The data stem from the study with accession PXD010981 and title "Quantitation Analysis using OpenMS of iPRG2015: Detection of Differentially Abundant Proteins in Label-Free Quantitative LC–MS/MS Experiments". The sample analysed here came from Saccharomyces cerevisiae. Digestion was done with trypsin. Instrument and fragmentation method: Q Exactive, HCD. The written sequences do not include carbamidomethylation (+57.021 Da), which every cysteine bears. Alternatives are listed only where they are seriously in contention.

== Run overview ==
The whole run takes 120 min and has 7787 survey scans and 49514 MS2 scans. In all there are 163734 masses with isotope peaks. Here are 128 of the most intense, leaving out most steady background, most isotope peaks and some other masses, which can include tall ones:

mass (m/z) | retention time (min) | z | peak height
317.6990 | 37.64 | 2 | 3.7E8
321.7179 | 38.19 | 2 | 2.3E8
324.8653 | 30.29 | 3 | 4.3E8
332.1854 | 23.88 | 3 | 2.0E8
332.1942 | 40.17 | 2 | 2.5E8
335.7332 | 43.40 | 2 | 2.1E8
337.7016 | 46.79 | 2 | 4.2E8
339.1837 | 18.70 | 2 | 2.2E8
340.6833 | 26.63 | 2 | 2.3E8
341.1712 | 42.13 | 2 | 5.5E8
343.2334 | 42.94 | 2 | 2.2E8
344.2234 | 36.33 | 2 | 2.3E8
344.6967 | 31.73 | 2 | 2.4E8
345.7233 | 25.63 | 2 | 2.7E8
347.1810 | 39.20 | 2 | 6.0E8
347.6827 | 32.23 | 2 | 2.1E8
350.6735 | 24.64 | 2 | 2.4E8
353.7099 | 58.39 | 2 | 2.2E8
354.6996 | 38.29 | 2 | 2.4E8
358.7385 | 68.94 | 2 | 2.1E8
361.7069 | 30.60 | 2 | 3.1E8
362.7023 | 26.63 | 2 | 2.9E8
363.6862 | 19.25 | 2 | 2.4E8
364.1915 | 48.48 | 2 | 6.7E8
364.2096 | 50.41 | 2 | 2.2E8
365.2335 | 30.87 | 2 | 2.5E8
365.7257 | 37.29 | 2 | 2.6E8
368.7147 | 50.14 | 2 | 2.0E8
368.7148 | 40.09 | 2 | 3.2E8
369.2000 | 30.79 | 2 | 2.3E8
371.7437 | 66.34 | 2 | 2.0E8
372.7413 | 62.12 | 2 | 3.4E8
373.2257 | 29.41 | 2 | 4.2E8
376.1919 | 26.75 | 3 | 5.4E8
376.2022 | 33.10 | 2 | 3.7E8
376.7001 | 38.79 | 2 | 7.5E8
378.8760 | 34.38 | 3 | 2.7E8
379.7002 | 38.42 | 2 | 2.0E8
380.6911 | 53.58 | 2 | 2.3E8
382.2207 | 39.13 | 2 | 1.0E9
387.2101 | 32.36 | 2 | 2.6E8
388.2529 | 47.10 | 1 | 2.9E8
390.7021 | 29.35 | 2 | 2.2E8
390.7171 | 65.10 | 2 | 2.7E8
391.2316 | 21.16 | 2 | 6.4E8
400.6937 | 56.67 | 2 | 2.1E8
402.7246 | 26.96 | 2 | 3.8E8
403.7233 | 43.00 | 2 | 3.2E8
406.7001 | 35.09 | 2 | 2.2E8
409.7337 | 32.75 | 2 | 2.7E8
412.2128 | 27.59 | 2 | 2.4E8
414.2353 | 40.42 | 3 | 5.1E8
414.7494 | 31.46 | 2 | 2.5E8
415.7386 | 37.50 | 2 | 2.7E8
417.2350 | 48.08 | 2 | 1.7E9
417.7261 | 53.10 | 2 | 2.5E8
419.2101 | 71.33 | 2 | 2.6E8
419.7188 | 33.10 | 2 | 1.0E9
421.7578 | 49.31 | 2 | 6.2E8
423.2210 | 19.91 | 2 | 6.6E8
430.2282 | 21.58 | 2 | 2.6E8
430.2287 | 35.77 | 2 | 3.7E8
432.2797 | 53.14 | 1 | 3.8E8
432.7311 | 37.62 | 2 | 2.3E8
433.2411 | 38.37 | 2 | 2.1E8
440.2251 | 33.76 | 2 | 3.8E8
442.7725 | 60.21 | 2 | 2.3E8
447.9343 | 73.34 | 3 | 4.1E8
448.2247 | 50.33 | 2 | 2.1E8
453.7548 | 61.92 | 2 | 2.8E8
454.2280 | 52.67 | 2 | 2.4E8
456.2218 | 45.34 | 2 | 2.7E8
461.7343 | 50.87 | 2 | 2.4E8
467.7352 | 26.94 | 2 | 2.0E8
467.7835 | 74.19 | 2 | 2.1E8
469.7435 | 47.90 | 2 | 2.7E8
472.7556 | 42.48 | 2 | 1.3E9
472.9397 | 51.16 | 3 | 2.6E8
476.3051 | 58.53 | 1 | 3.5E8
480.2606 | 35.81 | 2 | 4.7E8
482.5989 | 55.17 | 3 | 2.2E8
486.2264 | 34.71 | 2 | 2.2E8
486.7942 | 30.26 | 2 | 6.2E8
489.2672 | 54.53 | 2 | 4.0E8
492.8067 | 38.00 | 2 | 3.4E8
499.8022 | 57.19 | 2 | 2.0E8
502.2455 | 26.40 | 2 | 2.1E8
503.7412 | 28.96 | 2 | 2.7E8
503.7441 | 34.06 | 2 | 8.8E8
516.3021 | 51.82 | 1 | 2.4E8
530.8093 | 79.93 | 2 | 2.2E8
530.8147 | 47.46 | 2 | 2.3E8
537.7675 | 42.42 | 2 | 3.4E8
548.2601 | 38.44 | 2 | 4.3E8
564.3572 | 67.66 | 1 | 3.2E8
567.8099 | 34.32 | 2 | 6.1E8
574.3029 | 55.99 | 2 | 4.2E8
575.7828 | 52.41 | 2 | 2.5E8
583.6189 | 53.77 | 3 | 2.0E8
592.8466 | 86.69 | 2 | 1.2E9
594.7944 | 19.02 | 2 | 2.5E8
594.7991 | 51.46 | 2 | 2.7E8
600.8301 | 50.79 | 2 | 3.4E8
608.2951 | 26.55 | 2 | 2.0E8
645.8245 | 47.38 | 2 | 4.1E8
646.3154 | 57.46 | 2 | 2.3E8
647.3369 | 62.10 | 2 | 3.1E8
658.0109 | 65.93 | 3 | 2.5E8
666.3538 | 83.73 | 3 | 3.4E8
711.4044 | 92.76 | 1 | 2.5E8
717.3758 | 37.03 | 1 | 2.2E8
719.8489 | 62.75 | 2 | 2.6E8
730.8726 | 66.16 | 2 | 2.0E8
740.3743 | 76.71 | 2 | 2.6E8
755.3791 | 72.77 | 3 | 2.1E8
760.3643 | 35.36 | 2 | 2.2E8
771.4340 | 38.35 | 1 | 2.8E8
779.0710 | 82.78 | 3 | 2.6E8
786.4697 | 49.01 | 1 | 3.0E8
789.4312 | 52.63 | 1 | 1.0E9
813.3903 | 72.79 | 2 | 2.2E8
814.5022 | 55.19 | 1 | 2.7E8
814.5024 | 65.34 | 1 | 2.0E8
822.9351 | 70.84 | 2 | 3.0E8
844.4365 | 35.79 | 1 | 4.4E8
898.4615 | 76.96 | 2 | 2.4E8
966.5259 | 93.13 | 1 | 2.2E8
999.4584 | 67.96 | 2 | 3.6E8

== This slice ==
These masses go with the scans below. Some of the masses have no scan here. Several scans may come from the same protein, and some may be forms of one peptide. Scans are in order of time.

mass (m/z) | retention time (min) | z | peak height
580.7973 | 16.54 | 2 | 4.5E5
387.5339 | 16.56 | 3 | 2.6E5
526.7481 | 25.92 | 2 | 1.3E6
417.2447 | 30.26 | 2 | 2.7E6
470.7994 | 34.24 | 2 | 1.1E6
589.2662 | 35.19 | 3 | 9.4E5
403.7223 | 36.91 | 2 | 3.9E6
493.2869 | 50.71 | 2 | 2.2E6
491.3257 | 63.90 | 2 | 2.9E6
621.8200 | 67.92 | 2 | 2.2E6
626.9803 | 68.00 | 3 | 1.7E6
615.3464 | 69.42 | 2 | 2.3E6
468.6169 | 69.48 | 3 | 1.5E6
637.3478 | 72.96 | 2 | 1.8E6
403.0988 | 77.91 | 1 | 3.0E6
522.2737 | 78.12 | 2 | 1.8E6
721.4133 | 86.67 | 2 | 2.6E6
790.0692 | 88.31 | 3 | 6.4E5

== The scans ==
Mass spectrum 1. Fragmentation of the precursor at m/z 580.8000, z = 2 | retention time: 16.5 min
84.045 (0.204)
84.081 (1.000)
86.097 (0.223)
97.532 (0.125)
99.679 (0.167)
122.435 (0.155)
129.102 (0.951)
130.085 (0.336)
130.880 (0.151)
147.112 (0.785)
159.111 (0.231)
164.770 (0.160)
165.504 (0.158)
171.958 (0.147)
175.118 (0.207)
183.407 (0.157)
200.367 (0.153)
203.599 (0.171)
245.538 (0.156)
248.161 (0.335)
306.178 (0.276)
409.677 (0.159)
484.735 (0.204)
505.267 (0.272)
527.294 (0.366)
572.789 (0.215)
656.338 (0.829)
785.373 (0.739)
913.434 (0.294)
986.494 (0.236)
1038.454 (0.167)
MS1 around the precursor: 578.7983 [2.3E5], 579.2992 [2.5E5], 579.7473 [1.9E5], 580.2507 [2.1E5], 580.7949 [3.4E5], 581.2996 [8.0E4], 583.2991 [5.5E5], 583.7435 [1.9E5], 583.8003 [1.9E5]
First choice: RGEAIEEQTK
Confidence: 99%
Explained peaks: 84.045 immonium E-H2O, 84.081 immonium K-NH3, 86.097 immonium L/I, 129.102 y1-H2O, 130.085 y1-NH3, 147.112 y1, 248.161 y2, 505.267 y4, 527.294 b5, 656.338 b6, 785.373 b7, 913.434 b8, 986.494 y9-H2O

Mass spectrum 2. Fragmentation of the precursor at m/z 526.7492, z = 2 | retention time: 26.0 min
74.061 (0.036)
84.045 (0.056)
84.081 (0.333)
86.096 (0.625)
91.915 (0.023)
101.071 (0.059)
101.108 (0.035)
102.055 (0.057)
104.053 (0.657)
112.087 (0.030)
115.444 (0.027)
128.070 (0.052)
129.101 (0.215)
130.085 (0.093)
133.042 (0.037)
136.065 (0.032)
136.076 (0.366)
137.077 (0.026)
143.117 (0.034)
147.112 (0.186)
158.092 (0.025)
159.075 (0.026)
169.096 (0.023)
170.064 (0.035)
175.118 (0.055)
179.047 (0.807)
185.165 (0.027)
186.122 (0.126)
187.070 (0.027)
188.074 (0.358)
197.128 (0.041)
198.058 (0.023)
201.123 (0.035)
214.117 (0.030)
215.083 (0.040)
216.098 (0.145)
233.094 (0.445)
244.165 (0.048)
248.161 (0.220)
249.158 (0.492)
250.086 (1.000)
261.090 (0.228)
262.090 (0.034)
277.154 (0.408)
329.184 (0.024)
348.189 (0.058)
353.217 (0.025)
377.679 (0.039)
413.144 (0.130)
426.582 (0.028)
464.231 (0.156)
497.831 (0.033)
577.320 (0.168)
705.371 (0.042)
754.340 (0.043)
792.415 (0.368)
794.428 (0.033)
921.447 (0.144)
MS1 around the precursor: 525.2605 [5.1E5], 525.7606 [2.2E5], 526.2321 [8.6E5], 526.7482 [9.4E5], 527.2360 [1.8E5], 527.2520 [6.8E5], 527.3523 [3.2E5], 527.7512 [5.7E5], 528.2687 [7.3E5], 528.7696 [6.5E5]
First choice: MESQLSETK
Confidence: 99%
Explained peaks: 74.061 immonium T, 84.045 immonium E-H2O, 84.081 immonium K-NH3, 86.096 immonium L/I, 101.071 immonium Q, 101.108 immonium K, 102.055 immonium E, 104.053 immonium M, 129.101 y1-H2O, 130.085 y1-NH3, 147.112 y1, 233.094 a2, 248.161 y2, 261.090 b2, 464.231 y4, 577.320 y5, 705.371 y6, 792.415 y7, 921.447 y8

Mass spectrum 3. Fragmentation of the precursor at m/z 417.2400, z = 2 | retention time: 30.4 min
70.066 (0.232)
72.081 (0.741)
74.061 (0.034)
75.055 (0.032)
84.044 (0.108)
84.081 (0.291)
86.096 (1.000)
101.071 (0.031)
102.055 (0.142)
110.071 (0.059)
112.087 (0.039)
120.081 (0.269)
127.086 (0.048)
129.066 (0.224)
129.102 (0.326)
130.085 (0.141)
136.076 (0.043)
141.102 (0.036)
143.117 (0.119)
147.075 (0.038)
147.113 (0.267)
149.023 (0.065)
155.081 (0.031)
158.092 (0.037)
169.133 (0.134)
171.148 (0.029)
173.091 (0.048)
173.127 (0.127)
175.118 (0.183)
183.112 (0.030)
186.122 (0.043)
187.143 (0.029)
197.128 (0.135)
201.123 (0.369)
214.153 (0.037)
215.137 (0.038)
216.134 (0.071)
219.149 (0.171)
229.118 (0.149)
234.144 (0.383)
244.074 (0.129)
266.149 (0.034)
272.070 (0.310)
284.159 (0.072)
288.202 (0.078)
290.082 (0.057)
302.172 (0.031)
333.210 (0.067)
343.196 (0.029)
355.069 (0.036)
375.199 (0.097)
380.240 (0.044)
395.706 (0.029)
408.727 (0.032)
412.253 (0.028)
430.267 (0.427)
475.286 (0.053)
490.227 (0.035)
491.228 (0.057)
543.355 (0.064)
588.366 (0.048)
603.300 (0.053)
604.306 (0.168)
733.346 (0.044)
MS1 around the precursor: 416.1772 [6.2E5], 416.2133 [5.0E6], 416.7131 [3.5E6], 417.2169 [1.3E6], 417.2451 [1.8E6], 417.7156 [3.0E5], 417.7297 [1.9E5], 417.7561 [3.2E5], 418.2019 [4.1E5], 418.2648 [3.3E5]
First choice: none found

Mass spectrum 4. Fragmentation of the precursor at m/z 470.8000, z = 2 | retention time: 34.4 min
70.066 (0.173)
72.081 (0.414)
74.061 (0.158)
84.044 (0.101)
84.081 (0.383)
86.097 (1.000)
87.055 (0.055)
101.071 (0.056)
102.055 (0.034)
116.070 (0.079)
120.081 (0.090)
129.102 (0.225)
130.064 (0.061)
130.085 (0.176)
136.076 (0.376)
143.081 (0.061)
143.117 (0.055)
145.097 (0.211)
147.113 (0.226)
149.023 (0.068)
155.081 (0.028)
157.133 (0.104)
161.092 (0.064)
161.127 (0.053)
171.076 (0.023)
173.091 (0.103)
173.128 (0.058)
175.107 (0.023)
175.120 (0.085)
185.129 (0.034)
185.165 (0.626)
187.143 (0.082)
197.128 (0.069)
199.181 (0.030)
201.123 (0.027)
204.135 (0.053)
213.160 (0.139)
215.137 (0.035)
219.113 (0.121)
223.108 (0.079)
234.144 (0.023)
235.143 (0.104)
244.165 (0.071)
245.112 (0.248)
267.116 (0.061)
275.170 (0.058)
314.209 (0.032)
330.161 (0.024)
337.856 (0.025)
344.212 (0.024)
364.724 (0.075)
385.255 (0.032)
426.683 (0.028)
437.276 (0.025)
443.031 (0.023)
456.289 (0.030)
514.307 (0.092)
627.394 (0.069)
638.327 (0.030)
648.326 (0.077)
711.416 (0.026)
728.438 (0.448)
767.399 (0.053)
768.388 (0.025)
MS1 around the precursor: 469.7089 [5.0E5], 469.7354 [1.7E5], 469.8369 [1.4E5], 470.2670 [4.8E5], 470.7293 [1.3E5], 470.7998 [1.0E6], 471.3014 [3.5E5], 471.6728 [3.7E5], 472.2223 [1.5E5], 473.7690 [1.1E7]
First choice: VITLNRPK
Confidence: 95%
Explained peaks: 70.066 immonium P, 72.081 immonium V, 74.061 immonium T, 84.081 immonium K-NH3, 86.097 immonium L/I, 87.055 immonium N, 129.102 y1-H2O, 130.085 y1-NH3, 147.113 y1, 185.165 a2, 187.143 int. IT-CO, 197.128 int. IT-H2O, 213.160 b2, 215.137 int. IT, 244.165 y2, 314.209 b3, 364.724 y6^2+, 514.307 y4, 627.394 y5, 711.416 y6-NH3, 728.438 y6

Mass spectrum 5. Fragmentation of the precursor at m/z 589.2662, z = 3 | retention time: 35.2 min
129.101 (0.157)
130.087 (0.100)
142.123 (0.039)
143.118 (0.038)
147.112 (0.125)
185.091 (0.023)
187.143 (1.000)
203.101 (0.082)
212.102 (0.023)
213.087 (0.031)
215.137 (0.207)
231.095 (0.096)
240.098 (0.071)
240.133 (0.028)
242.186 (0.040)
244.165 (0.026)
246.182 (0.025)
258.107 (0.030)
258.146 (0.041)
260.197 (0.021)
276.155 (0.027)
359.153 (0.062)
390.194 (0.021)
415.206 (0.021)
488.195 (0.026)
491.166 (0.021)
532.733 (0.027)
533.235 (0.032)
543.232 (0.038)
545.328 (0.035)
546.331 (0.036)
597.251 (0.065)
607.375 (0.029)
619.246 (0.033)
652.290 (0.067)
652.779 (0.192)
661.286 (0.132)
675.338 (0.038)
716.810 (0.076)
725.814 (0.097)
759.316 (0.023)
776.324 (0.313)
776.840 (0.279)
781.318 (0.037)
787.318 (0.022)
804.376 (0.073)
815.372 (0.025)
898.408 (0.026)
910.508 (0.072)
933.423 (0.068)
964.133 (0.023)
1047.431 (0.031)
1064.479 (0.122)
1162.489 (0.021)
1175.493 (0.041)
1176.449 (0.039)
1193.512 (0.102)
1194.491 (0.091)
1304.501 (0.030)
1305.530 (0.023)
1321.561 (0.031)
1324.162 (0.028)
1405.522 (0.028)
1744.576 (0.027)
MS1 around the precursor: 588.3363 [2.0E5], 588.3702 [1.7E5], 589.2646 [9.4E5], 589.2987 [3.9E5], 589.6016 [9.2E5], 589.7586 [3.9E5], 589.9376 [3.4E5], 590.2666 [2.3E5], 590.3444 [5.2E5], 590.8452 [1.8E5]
First choice: TLTEQEMEERENEK
Confidence: 99%
Explained peaks: 129.101 y1-H2O, 130.087 y1-NH3, 147.112 y1, 187.143 a2, 203.101 int. TE-CO, 213.087 int. TE-H2O, 215.137 b2, 231.095 int. TE, 240.098 int. EQ-H2O, 258.107 int. EQ, 258.146 y2-H2O, 276.155 y2, 359.153 int. TEQ, 390.194 y3, 488.195 int. TEQE, 532.733 y8^2+, 533.235 y8^2+ isotope, 597.251 y9^2+, 652.290 y10-H2O^2+, 652.779 y10-NH3^2+, 661.286 y10^2+, 675.338 y5, 716.810 y11-H2O^2+, 725.814 y11^2+, 776.324 y12^2+, 804.376 y6, 815.372 b7-H2O, 933.423 y7, 1047.431 y8-NH3, 1064.479 y8, 1175.493 y9-H2O, 1193.512 y9, 1321.561 y10

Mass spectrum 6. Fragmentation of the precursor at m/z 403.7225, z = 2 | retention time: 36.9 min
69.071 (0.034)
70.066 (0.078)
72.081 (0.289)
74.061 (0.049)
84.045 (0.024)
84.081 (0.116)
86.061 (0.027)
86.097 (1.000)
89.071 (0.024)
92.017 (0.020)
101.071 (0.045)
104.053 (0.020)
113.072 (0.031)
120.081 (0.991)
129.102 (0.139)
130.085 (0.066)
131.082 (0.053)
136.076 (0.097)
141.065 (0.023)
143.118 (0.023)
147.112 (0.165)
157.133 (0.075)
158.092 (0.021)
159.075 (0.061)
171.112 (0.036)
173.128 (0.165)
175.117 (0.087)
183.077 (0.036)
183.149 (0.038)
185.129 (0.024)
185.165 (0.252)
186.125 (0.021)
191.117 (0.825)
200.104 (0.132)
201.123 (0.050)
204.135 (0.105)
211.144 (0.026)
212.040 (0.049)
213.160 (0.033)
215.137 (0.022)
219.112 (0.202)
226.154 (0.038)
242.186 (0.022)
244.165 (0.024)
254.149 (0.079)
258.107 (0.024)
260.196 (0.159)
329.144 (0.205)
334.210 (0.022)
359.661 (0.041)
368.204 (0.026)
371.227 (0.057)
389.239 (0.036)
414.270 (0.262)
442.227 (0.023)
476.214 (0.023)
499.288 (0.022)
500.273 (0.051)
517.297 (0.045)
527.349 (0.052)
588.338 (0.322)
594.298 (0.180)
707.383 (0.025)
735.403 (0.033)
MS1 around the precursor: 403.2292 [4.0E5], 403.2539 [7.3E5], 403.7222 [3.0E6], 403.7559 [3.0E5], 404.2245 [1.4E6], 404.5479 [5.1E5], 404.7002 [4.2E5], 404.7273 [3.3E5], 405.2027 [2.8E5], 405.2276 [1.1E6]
First choice: AFAQEIK
Confidence: 99%
Explained peaks: 84.045 immonium E-H2O, 84.081 immonium K-NH3, 86.097 immonium L/I, 101.071 immonium Q, 120.081 immonium F, 129.102 y1-H2O, 130.085 y1-NH3, 147.112 y1, 191.117 a2, 200.104 int. AQ, 219.112 b2, 242.186 y2-H2O, 258.107 int. QE, 260.196 y2, 329.144 int. AQE, 368.204 y6^2+, 371.227 y3-H2O, 389.239 y3, 442.227 int. AQEI, 476.214 int. FAQE, 499.288 y4-H2O, 500.273 y4-NH3, 517.297 y4, 588.338 y5, 735.403 y6

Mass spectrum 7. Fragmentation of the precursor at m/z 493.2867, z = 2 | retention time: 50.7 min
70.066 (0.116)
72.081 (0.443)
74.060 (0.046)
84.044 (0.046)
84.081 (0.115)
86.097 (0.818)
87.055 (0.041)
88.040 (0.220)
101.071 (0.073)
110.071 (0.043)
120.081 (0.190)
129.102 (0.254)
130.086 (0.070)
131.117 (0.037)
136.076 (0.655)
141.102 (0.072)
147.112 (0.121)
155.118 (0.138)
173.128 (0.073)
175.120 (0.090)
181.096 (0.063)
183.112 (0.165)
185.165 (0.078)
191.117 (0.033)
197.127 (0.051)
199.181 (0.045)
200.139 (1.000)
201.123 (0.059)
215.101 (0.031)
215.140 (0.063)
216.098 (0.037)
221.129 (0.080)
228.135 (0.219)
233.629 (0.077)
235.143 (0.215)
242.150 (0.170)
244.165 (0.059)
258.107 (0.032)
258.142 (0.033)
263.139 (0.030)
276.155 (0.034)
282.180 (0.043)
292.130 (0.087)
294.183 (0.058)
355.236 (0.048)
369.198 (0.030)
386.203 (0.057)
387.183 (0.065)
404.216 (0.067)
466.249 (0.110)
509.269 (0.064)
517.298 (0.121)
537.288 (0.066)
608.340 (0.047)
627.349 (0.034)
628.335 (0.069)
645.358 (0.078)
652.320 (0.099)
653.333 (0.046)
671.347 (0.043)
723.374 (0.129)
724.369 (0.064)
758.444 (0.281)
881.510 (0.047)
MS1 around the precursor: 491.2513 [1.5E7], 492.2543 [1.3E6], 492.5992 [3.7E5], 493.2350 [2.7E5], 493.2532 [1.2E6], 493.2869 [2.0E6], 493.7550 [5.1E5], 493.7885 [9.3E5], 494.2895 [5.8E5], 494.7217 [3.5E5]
First choice: NIIQLQEK
Confidence: 99%
Explained peaks: 84.044 immonium E-H2O, 84.081 immonium K-NH3, 86.097 immonium L/I, 87.055 a1, 101.071 immonium Q, 129.102 y1-H2O, 130.086 y1-NH3, 147.112 y1, 200.139 a2, 228.135 b2, 258.142 y2-H2O, 276.155 y2, 355.236 int. IIQ, 386.203 y3-H2O, 387.183 y3-NH3, 404.216 y3, 517.298 y4, 627.349 y5-H2O, 628.335 y5-NH3, 645.358 y5, 758.444 y6

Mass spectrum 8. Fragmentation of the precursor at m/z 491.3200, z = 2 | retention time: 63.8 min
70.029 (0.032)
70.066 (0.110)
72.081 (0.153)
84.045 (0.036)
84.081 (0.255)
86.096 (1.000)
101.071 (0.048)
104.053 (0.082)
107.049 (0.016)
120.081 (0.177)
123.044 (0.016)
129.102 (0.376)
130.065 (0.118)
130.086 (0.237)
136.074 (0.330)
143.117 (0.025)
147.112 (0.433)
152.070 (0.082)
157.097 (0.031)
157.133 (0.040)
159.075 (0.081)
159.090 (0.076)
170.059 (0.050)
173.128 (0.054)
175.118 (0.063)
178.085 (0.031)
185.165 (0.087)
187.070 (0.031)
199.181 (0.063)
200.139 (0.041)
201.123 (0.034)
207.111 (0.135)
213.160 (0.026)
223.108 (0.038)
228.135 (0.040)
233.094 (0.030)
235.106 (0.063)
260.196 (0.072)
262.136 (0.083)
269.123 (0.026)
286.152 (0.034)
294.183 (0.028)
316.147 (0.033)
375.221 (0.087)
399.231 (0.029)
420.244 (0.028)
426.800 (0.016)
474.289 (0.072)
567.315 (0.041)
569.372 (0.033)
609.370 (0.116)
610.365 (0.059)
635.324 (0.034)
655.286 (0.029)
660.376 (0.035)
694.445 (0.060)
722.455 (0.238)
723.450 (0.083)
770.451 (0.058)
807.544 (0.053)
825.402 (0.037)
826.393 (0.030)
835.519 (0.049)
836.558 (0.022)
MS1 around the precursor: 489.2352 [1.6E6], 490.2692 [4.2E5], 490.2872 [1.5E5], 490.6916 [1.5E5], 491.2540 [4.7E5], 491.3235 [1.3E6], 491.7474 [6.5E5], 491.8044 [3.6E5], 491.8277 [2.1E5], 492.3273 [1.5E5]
First choice: SLPLPTLLK
Confidence: 80%
Explained peaks: 70.066 immonium P, 84.081 immonium K-NH3, 86.096 immonium L/I, 129.102 y1-H2O, 130.086 y1-NH3, 147.112 y1, 173.128 a2, 201.123 b2, 260.196 y2, 609.370 b6, 694.445 a7, 722.455 b7, 835.519 b8

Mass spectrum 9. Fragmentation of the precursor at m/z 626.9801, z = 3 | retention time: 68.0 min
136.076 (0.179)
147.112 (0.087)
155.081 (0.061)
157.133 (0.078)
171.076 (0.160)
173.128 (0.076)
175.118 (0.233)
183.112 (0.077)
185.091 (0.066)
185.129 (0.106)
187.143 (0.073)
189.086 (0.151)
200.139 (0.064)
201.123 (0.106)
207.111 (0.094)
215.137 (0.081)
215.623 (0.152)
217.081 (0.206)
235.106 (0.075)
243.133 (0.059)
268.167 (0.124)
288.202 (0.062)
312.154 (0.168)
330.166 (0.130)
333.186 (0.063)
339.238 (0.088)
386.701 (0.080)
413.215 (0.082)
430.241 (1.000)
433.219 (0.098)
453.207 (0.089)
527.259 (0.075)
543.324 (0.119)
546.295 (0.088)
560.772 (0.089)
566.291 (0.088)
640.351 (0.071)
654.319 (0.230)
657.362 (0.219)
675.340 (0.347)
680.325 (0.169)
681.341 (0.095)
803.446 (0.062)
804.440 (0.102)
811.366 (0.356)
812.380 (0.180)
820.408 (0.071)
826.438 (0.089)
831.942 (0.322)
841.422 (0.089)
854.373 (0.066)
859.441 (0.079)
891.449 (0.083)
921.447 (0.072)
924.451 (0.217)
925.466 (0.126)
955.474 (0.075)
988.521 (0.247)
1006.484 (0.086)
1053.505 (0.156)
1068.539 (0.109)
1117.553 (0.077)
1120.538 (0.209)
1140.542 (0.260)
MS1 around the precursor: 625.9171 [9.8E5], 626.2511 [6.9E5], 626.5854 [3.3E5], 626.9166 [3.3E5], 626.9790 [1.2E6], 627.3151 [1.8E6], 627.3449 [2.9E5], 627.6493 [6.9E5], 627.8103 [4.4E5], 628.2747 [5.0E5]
First choice: TDPPTHLEPSFNIPASR
Confidence: 99%
Explained peaks: 175.118 y1, 189.086 a2, 207.111 y4-NH3^2+, 215.623 y4^2+, 217.081 b2, 333.186 y3, 413.215 y4-NH3, 430.241 y4, 433.219 int. PPTH, 543.324 y5, 640.351 y6-NH3, 657.362 y6, 675.340 y12-H2O^2+, 804.440 y7, 831.942 y15^2+, 988.521 y9, 1117.553 y10

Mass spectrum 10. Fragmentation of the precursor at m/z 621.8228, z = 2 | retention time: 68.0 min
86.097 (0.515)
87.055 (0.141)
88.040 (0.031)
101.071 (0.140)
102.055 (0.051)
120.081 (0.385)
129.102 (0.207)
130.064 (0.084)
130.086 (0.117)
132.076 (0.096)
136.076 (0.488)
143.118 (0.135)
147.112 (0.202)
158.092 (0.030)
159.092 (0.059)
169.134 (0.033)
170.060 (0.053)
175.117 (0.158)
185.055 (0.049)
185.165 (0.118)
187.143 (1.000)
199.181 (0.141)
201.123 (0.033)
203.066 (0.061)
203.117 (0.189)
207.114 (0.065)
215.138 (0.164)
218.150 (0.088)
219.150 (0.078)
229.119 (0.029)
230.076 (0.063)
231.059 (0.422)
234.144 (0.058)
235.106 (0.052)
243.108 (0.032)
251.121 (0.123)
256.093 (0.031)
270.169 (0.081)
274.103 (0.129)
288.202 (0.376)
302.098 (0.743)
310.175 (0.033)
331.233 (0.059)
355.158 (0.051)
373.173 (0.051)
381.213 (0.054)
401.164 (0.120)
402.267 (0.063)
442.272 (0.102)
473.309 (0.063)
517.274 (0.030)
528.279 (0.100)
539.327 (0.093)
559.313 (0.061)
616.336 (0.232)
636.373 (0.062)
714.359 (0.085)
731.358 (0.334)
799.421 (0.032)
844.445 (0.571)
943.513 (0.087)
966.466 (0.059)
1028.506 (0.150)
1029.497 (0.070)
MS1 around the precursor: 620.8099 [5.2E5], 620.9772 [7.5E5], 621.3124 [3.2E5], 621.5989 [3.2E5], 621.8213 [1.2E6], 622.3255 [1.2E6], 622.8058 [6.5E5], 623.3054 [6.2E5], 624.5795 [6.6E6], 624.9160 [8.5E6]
First choice: TLNDYYAALAK
Confidence: 99%
Explained peaks: 86.097 immonium L/I, 87.055 immonium N, 88.040 immonium D, 129.102 y1-H2O, 130.086 y1-NH3, 136.076 immonium Y, 147.112 y1, 187.143 a2, 201.123 y2-NH3, 215.138 b2, 218.150 y2, 310.175 y6-NH3^2+, 331.233 y3, 402.267 y4, 473.309 y5, 636.373 y6, 799.421 y7, 1028.506 y9

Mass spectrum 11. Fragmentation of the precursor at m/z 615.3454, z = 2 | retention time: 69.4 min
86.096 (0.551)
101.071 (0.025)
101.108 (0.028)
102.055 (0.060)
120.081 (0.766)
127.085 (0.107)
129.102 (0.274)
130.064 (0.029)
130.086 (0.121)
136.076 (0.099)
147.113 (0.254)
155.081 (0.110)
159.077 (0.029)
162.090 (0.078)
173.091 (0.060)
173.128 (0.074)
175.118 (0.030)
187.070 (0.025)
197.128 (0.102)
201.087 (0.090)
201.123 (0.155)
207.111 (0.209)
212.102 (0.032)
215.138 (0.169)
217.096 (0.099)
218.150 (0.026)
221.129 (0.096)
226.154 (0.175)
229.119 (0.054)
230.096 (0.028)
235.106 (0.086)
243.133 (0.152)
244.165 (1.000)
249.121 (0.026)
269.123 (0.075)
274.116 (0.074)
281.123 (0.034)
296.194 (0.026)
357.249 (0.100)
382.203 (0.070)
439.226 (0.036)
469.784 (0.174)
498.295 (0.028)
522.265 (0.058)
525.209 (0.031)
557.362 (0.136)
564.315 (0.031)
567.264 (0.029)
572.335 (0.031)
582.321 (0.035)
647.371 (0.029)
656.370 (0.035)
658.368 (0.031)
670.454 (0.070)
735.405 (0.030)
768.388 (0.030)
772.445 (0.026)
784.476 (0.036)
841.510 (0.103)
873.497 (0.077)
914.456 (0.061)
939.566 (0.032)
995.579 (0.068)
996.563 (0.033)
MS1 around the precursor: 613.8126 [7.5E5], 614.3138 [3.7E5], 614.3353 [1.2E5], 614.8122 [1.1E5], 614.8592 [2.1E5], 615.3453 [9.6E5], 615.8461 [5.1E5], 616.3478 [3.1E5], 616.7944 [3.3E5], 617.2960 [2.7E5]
First choice: FSGPGNITVIPK
Confidence: 99%
Explained peaks: 86.096 immonium L/I, 101.108 immonium K, 120.081 immonium F, 127.085 int. GP-CO, 129.102 y1-H2O, 130.086 y1-NH3, 147.113 y1, 155.081 int. GP, 173.128 int. TV-CO, 197.128 int. IT-H2O, 201.123 int. TV, 207.111 a2, 212.102 int. GPG, 215.138 int. IT, 217.096 b2-H2O, 226.154 y2-H2O, 235.106 b2, 244.165 y2, 269.123 int. PGN, 274.116 b3-H2O, 357.249 y3, 469.784 y9^2+, 498.295 y10^2+, 557.362 y5, 582.321 int. PGNITV, 670.454 y6, 841.510 y8, 995.579 y10

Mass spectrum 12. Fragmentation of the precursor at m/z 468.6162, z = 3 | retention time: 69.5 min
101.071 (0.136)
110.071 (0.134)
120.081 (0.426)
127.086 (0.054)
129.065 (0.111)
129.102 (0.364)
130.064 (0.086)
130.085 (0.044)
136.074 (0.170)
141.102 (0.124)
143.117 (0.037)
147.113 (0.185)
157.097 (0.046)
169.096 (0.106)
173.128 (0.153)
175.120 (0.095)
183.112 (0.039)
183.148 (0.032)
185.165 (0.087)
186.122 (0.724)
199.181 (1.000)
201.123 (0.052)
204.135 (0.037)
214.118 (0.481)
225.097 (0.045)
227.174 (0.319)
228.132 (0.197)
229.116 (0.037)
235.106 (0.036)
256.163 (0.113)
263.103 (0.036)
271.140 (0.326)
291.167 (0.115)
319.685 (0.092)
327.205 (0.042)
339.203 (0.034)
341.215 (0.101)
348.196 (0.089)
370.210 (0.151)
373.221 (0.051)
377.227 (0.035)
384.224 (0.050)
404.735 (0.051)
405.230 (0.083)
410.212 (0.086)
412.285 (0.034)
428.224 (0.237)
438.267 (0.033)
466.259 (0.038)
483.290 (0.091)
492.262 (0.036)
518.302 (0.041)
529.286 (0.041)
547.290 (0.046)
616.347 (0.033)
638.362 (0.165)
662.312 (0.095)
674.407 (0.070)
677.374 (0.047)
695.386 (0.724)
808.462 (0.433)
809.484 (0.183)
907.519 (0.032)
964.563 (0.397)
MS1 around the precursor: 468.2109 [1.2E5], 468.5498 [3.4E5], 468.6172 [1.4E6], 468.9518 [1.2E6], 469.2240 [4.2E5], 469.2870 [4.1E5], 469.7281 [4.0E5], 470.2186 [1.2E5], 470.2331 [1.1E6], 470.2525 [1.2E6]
First choice: IINVGVIGPLHSGK
Confidence: 99%
Explained peaks: 110.071 immonium H, 129.102 y1-H2O, 130.085 y1-NH3, 147.113 y1, 157.097 int. VG, 186.122 y2-H2O, 199.181 a2, 204.135 y2, 214.118 int. NV, 225.097 int. HS, 227.174 b2, 228.132 int. IN, 256.163 int. VGV, 271.140 int. NVG, 291.167 y3, 319.685 y6^2+, 327.205 int. INV, 341.215 b3, 348.196 y7^2+, 370.210 int. NVGV, 384.224 int. INVG, 404.735 y8^2+, 410.212 y4-H2O, 428.224 y4, 638.362 y6, 677.374 y7-H2O, 695.386 y7, 808.462 y8, 907.519 y9, 964.563 y10

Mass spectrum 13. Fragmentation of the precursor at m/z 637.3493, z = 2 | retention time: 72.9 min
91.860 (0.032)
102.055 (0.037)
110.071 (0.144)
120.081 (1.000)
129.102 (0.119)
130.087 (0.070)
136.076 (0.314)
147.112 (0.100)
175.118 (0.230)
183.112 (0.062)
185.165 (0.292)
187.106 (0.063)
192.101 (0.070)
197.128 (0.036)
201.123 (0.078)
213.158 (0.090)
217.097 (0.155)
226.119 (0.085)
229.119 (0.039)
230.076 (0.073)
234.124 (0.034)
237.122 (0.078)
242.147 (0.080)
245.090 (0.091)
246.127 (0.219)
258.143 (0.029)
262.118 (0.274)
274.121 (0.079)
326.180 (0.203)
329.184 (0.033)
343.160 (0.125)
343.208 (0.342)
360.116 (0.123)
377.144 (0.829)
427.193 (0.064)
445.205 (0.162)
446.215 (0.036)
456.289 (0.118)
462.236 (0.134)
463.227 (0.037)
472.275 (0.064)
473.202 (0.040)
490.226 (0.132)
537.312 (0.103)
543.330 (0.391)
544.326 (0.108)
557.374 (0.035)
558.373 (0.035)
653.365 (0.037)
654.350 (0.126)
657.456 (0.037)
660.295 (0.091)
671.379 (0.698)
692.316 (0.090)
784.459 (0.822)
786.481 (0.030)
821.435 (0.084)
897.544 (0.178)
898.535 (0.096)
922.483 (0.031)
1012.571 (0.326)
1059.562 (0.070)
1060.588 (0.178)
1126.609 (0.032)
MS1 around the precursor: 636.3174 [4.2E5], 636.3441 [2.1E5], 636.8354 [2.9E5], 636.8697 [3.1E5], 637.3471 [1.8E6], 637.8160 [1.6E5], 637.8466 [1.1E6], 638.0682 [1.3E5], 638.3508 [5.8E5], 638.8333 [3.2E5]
First choice: FNDIIQSLPAR
Confidence: 99%
Explained peaks: 120.081 immonium F, 175.118 y1, 183.112 int. SL-H2O, 201.123 int. SL, 229.119 int. DI, 230.076 int. ND, 234.124 a2, 242.147 int. IQ, 245.090 b2-NH3, 262.118 b2, 326.180 y3-NH3, 343.160 int. NDI, 343.208 y3, 360.116 b3-NH3, 377.144 b3, 456.289 y4, 473.202 b4-NH3, 490.226 b4, 653.365 y6-H2O, 654.350 y6-NH3, 671.379 y6, 784.459 y7, 897.544 y8, 1012.571 y9, 1126.609 y10

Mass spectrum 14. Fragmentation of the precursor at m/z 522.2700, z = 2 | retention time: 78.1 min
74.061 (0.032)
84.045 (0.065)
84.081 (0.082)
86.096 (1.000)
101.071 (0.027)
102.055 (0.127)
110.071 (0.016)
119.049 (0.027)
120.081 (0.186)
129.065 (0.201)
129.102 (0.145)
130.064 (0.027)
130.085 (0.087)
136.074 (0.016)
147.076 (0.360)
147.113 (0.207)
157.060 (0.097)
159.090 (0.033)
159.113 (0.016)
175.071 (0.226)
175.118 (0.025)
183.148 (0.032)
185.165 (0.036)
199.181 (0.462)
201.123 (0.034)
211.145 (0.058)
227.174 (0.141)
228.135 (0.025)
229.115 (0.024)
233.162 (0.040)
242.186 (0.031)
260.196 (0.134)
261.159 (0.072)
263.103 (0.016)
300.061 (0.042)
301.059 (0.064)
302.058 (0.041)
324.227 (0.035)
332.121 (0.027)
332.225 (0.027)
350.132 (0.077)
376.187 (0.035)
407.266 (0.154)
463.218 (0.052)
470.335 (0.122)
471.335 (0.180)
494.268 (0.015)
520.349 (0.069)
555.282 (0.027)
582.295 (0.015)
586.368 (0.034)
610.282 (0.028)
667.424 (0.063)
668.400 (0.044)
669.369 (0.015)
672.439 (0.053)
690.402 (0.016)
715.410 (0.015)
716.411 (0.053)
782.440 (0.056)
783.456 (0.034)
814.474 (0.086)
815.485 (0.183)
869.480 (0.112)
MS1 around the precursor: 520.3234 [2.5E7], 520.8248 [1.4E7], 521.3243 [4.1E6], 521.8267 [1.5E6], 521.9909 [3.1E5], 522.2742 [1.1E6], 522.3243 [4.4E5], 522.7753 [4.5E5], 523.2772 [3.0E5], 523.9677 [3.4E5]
First choice: SSSDFIFLK
Confidence: 90%
Explained peaks: 84.081 immonium K-NH3, 86.096 immonium L/I, 120.081 immonium F, 129.102 y1-H2O, 130.085 y1-NH3, 147.076 a2, 147.113 y1, 157.060 b2-H2O, 175.071 b2, 242.186 y2-H2O, 260.196 y2, 261.159 int. FI, 263.103 int. DF, 332.121 int. SDF-H2O, 350.132 int. SDF, 376.187 int. DFI, 407.266 y3, 463.218 int. SDFI, 520.349 y4, 667.424 y5, 782.440 y6, 869.480 y7

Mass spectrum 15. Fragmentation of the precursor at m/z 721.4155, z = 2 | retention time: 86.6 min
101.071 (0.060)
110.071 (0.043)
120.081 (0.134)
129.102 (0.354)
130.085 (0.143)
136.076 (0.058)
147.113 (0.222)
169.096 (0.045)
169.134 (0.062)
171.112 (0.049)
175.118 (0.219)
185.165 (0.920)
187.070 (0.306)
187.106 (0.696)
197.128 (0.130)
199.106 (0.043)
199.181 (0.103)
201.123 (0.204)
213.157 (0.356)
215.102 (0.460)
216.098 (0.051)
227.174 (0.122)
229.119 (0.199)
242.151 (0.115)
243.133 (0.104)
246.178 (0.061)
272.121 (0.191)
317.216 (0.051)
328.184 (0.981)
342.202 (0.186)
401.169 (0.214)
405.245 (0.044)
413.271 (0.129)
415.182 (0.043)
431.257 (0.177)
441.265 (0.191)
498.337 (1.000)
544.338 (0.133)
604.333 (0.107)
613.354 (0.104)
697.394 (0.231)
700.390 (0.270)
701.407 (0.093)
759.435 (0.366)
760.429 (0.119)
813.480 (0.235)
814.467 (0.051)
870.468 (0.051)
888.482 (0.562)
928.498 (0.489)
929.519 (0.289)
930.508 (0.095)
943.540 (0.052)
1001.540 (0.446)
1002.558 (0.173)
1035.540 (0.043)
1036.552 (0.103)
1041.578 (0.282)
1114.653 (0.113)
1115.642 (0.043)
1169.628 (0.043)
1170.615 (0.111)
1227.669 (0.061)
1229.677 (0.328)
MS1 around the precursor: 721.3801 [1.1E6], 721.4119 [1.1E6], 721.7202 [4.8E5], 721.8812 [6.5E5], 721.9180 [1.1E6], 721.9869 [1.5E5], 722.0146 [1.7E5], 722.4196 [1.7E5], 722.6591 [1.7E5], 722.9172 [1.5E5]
First choice: LVDLLESQLNAVK
Confidence: 99%
Explained peaks: 101.071 immonium Q, 129.102 y1-H2O, 130.085 y1-NH3, 147.113 y1, 185.165 a2, 213.157 b2, 246.178 y2, 317.216 y3, 328.184 b3, 342.202 int. DLL, 413.271 a4, 431.257 y4, 441.265 b4, 544.338 y5, 759.435 y7, 870.468 y8-H2O, 888.482 y8, 1001.540 y9, 1114.653 y10, 1229.677 y11

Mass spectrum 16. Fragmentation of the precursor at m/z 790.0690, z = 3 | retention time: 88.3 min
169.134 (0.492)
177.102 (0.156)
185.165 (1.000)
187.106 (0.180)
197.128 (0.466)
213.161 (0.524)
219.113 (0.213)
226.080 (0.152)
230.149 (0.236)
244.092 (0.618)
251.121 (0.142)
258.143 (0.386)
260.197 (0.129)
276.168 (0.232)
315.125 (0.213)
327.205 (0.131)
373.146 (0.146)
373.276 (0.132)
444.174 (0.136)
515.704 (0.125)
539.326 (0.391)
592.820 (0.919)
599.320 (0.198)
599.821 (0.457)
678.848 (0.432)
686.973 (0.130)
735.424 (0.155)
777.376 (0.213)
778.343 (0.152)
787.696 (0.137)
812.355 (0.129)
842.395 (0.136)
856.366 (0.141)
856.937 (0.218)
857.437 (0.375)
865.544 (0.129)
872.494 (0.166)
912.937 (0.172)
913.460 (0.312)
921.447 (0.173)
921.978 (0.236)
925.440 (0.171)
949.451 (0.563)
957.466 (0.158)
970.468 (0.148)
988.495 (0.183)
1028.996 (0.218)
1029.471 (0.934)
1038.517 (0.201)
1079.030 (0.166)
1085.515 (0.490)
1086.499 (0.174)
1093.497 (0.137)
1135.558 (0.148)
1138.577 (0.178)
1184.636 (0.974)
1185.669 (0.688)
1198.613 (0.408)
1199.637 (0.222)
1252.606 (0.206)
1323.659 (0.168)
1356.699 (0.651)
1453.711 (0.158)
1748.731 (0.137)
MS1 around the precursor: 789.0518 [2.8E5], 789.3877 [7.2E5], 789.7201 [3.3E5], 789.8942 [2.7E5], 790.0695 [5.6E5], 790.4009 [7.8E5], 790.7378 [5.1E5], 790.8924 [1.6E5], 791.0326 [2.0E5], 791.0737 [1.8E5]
First choice: VLNEAEGWLGDPTNHAYQILK
Confidence: 90%
Explained peaks: 185.165 a2, 213.161 b2, 260.197 y2, 327.205 b3, 373.146 int. EGW, 373.276 y3, 592.820 y10^2+, 678.848 y12^2+, 735.424 y6, 856.937 y15^2+, 857.437 y15^2+ isotope, 872.494 y7, 912.937 y16-NH3^2+, 921.447 y16^2+, 925.440 b17-H2O^2+, 1184.636 y10, 1356.699 y12

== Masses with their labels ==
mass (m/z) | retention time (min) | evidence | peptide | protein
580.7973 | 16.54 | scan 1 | RGEAIEEQTK | MLP1
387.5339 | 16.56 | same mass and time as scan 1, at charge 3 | RGEAIEEQTK | MLP1
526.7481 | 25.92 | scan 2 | MESQLSETK | MLP1
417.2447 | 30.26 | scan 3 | no label | -
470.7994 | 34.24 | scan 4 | VITLNRPK | EHD3
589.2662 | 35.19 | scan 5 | TLTEQEMEERENEK | TFA1
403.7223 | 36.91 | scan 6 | AFAQEIK | EHD3
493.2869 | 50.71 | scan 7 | NIIQLQEK | MLP1
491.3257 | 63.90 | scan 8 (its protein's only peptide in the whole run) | SLPLPTLLK (uncertain) | GIS4, if the peptide is right (rests on one peptide)
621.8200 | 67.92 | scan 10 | TLNDYYAALAK | TFA1
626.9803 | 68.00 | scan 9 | TDPPTHLEPSFNIPASR | MLP1
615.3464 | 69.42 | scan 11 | FSGPGNITVIPK | DUG2
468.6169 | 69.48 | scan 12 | IINVGVIGPLHSGK | SNU114
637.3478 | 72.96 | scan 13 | FNDIIQSLPAR | TBF1
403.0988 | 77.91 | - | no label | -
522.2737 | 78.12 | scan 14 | SSSDFIFLK | MLP1
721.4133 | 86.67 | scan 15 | LVDLLESQLNAVK | MLP1
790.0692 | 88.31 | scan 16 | VLNEAEGWLGDPTNHAYQILK | DUG2

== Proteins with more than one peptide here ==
- Scans 1, 2, 7, 9, 14 and 15: 6 peptides of Protein MLP1 (MLP1, Q02455). These scans cover residues 302-314, 382-390, 538-545, 1665-1673, 1752-1768 and 1818-1827 of its 1875 residues.
- Scans 4 and 6: 2 peptides of Small ribosomal subunit protein mS47 (EHD3, P28817). These scans cover residues 49-56 and 315-321 of its 500 residues.
- Scans 5 and 10: 2 peptides of Transcription initiation factor IIE subunit alpha (TFA1, P36100). These scans cover residues 342-366 of its 482 residues.
- Scans 11 and 16: 2 peptides of Probable di- and tripeptidase DUG2 (DUG2, P38149). These scans cover residues 731-742 and 786-806 of its 878 residues.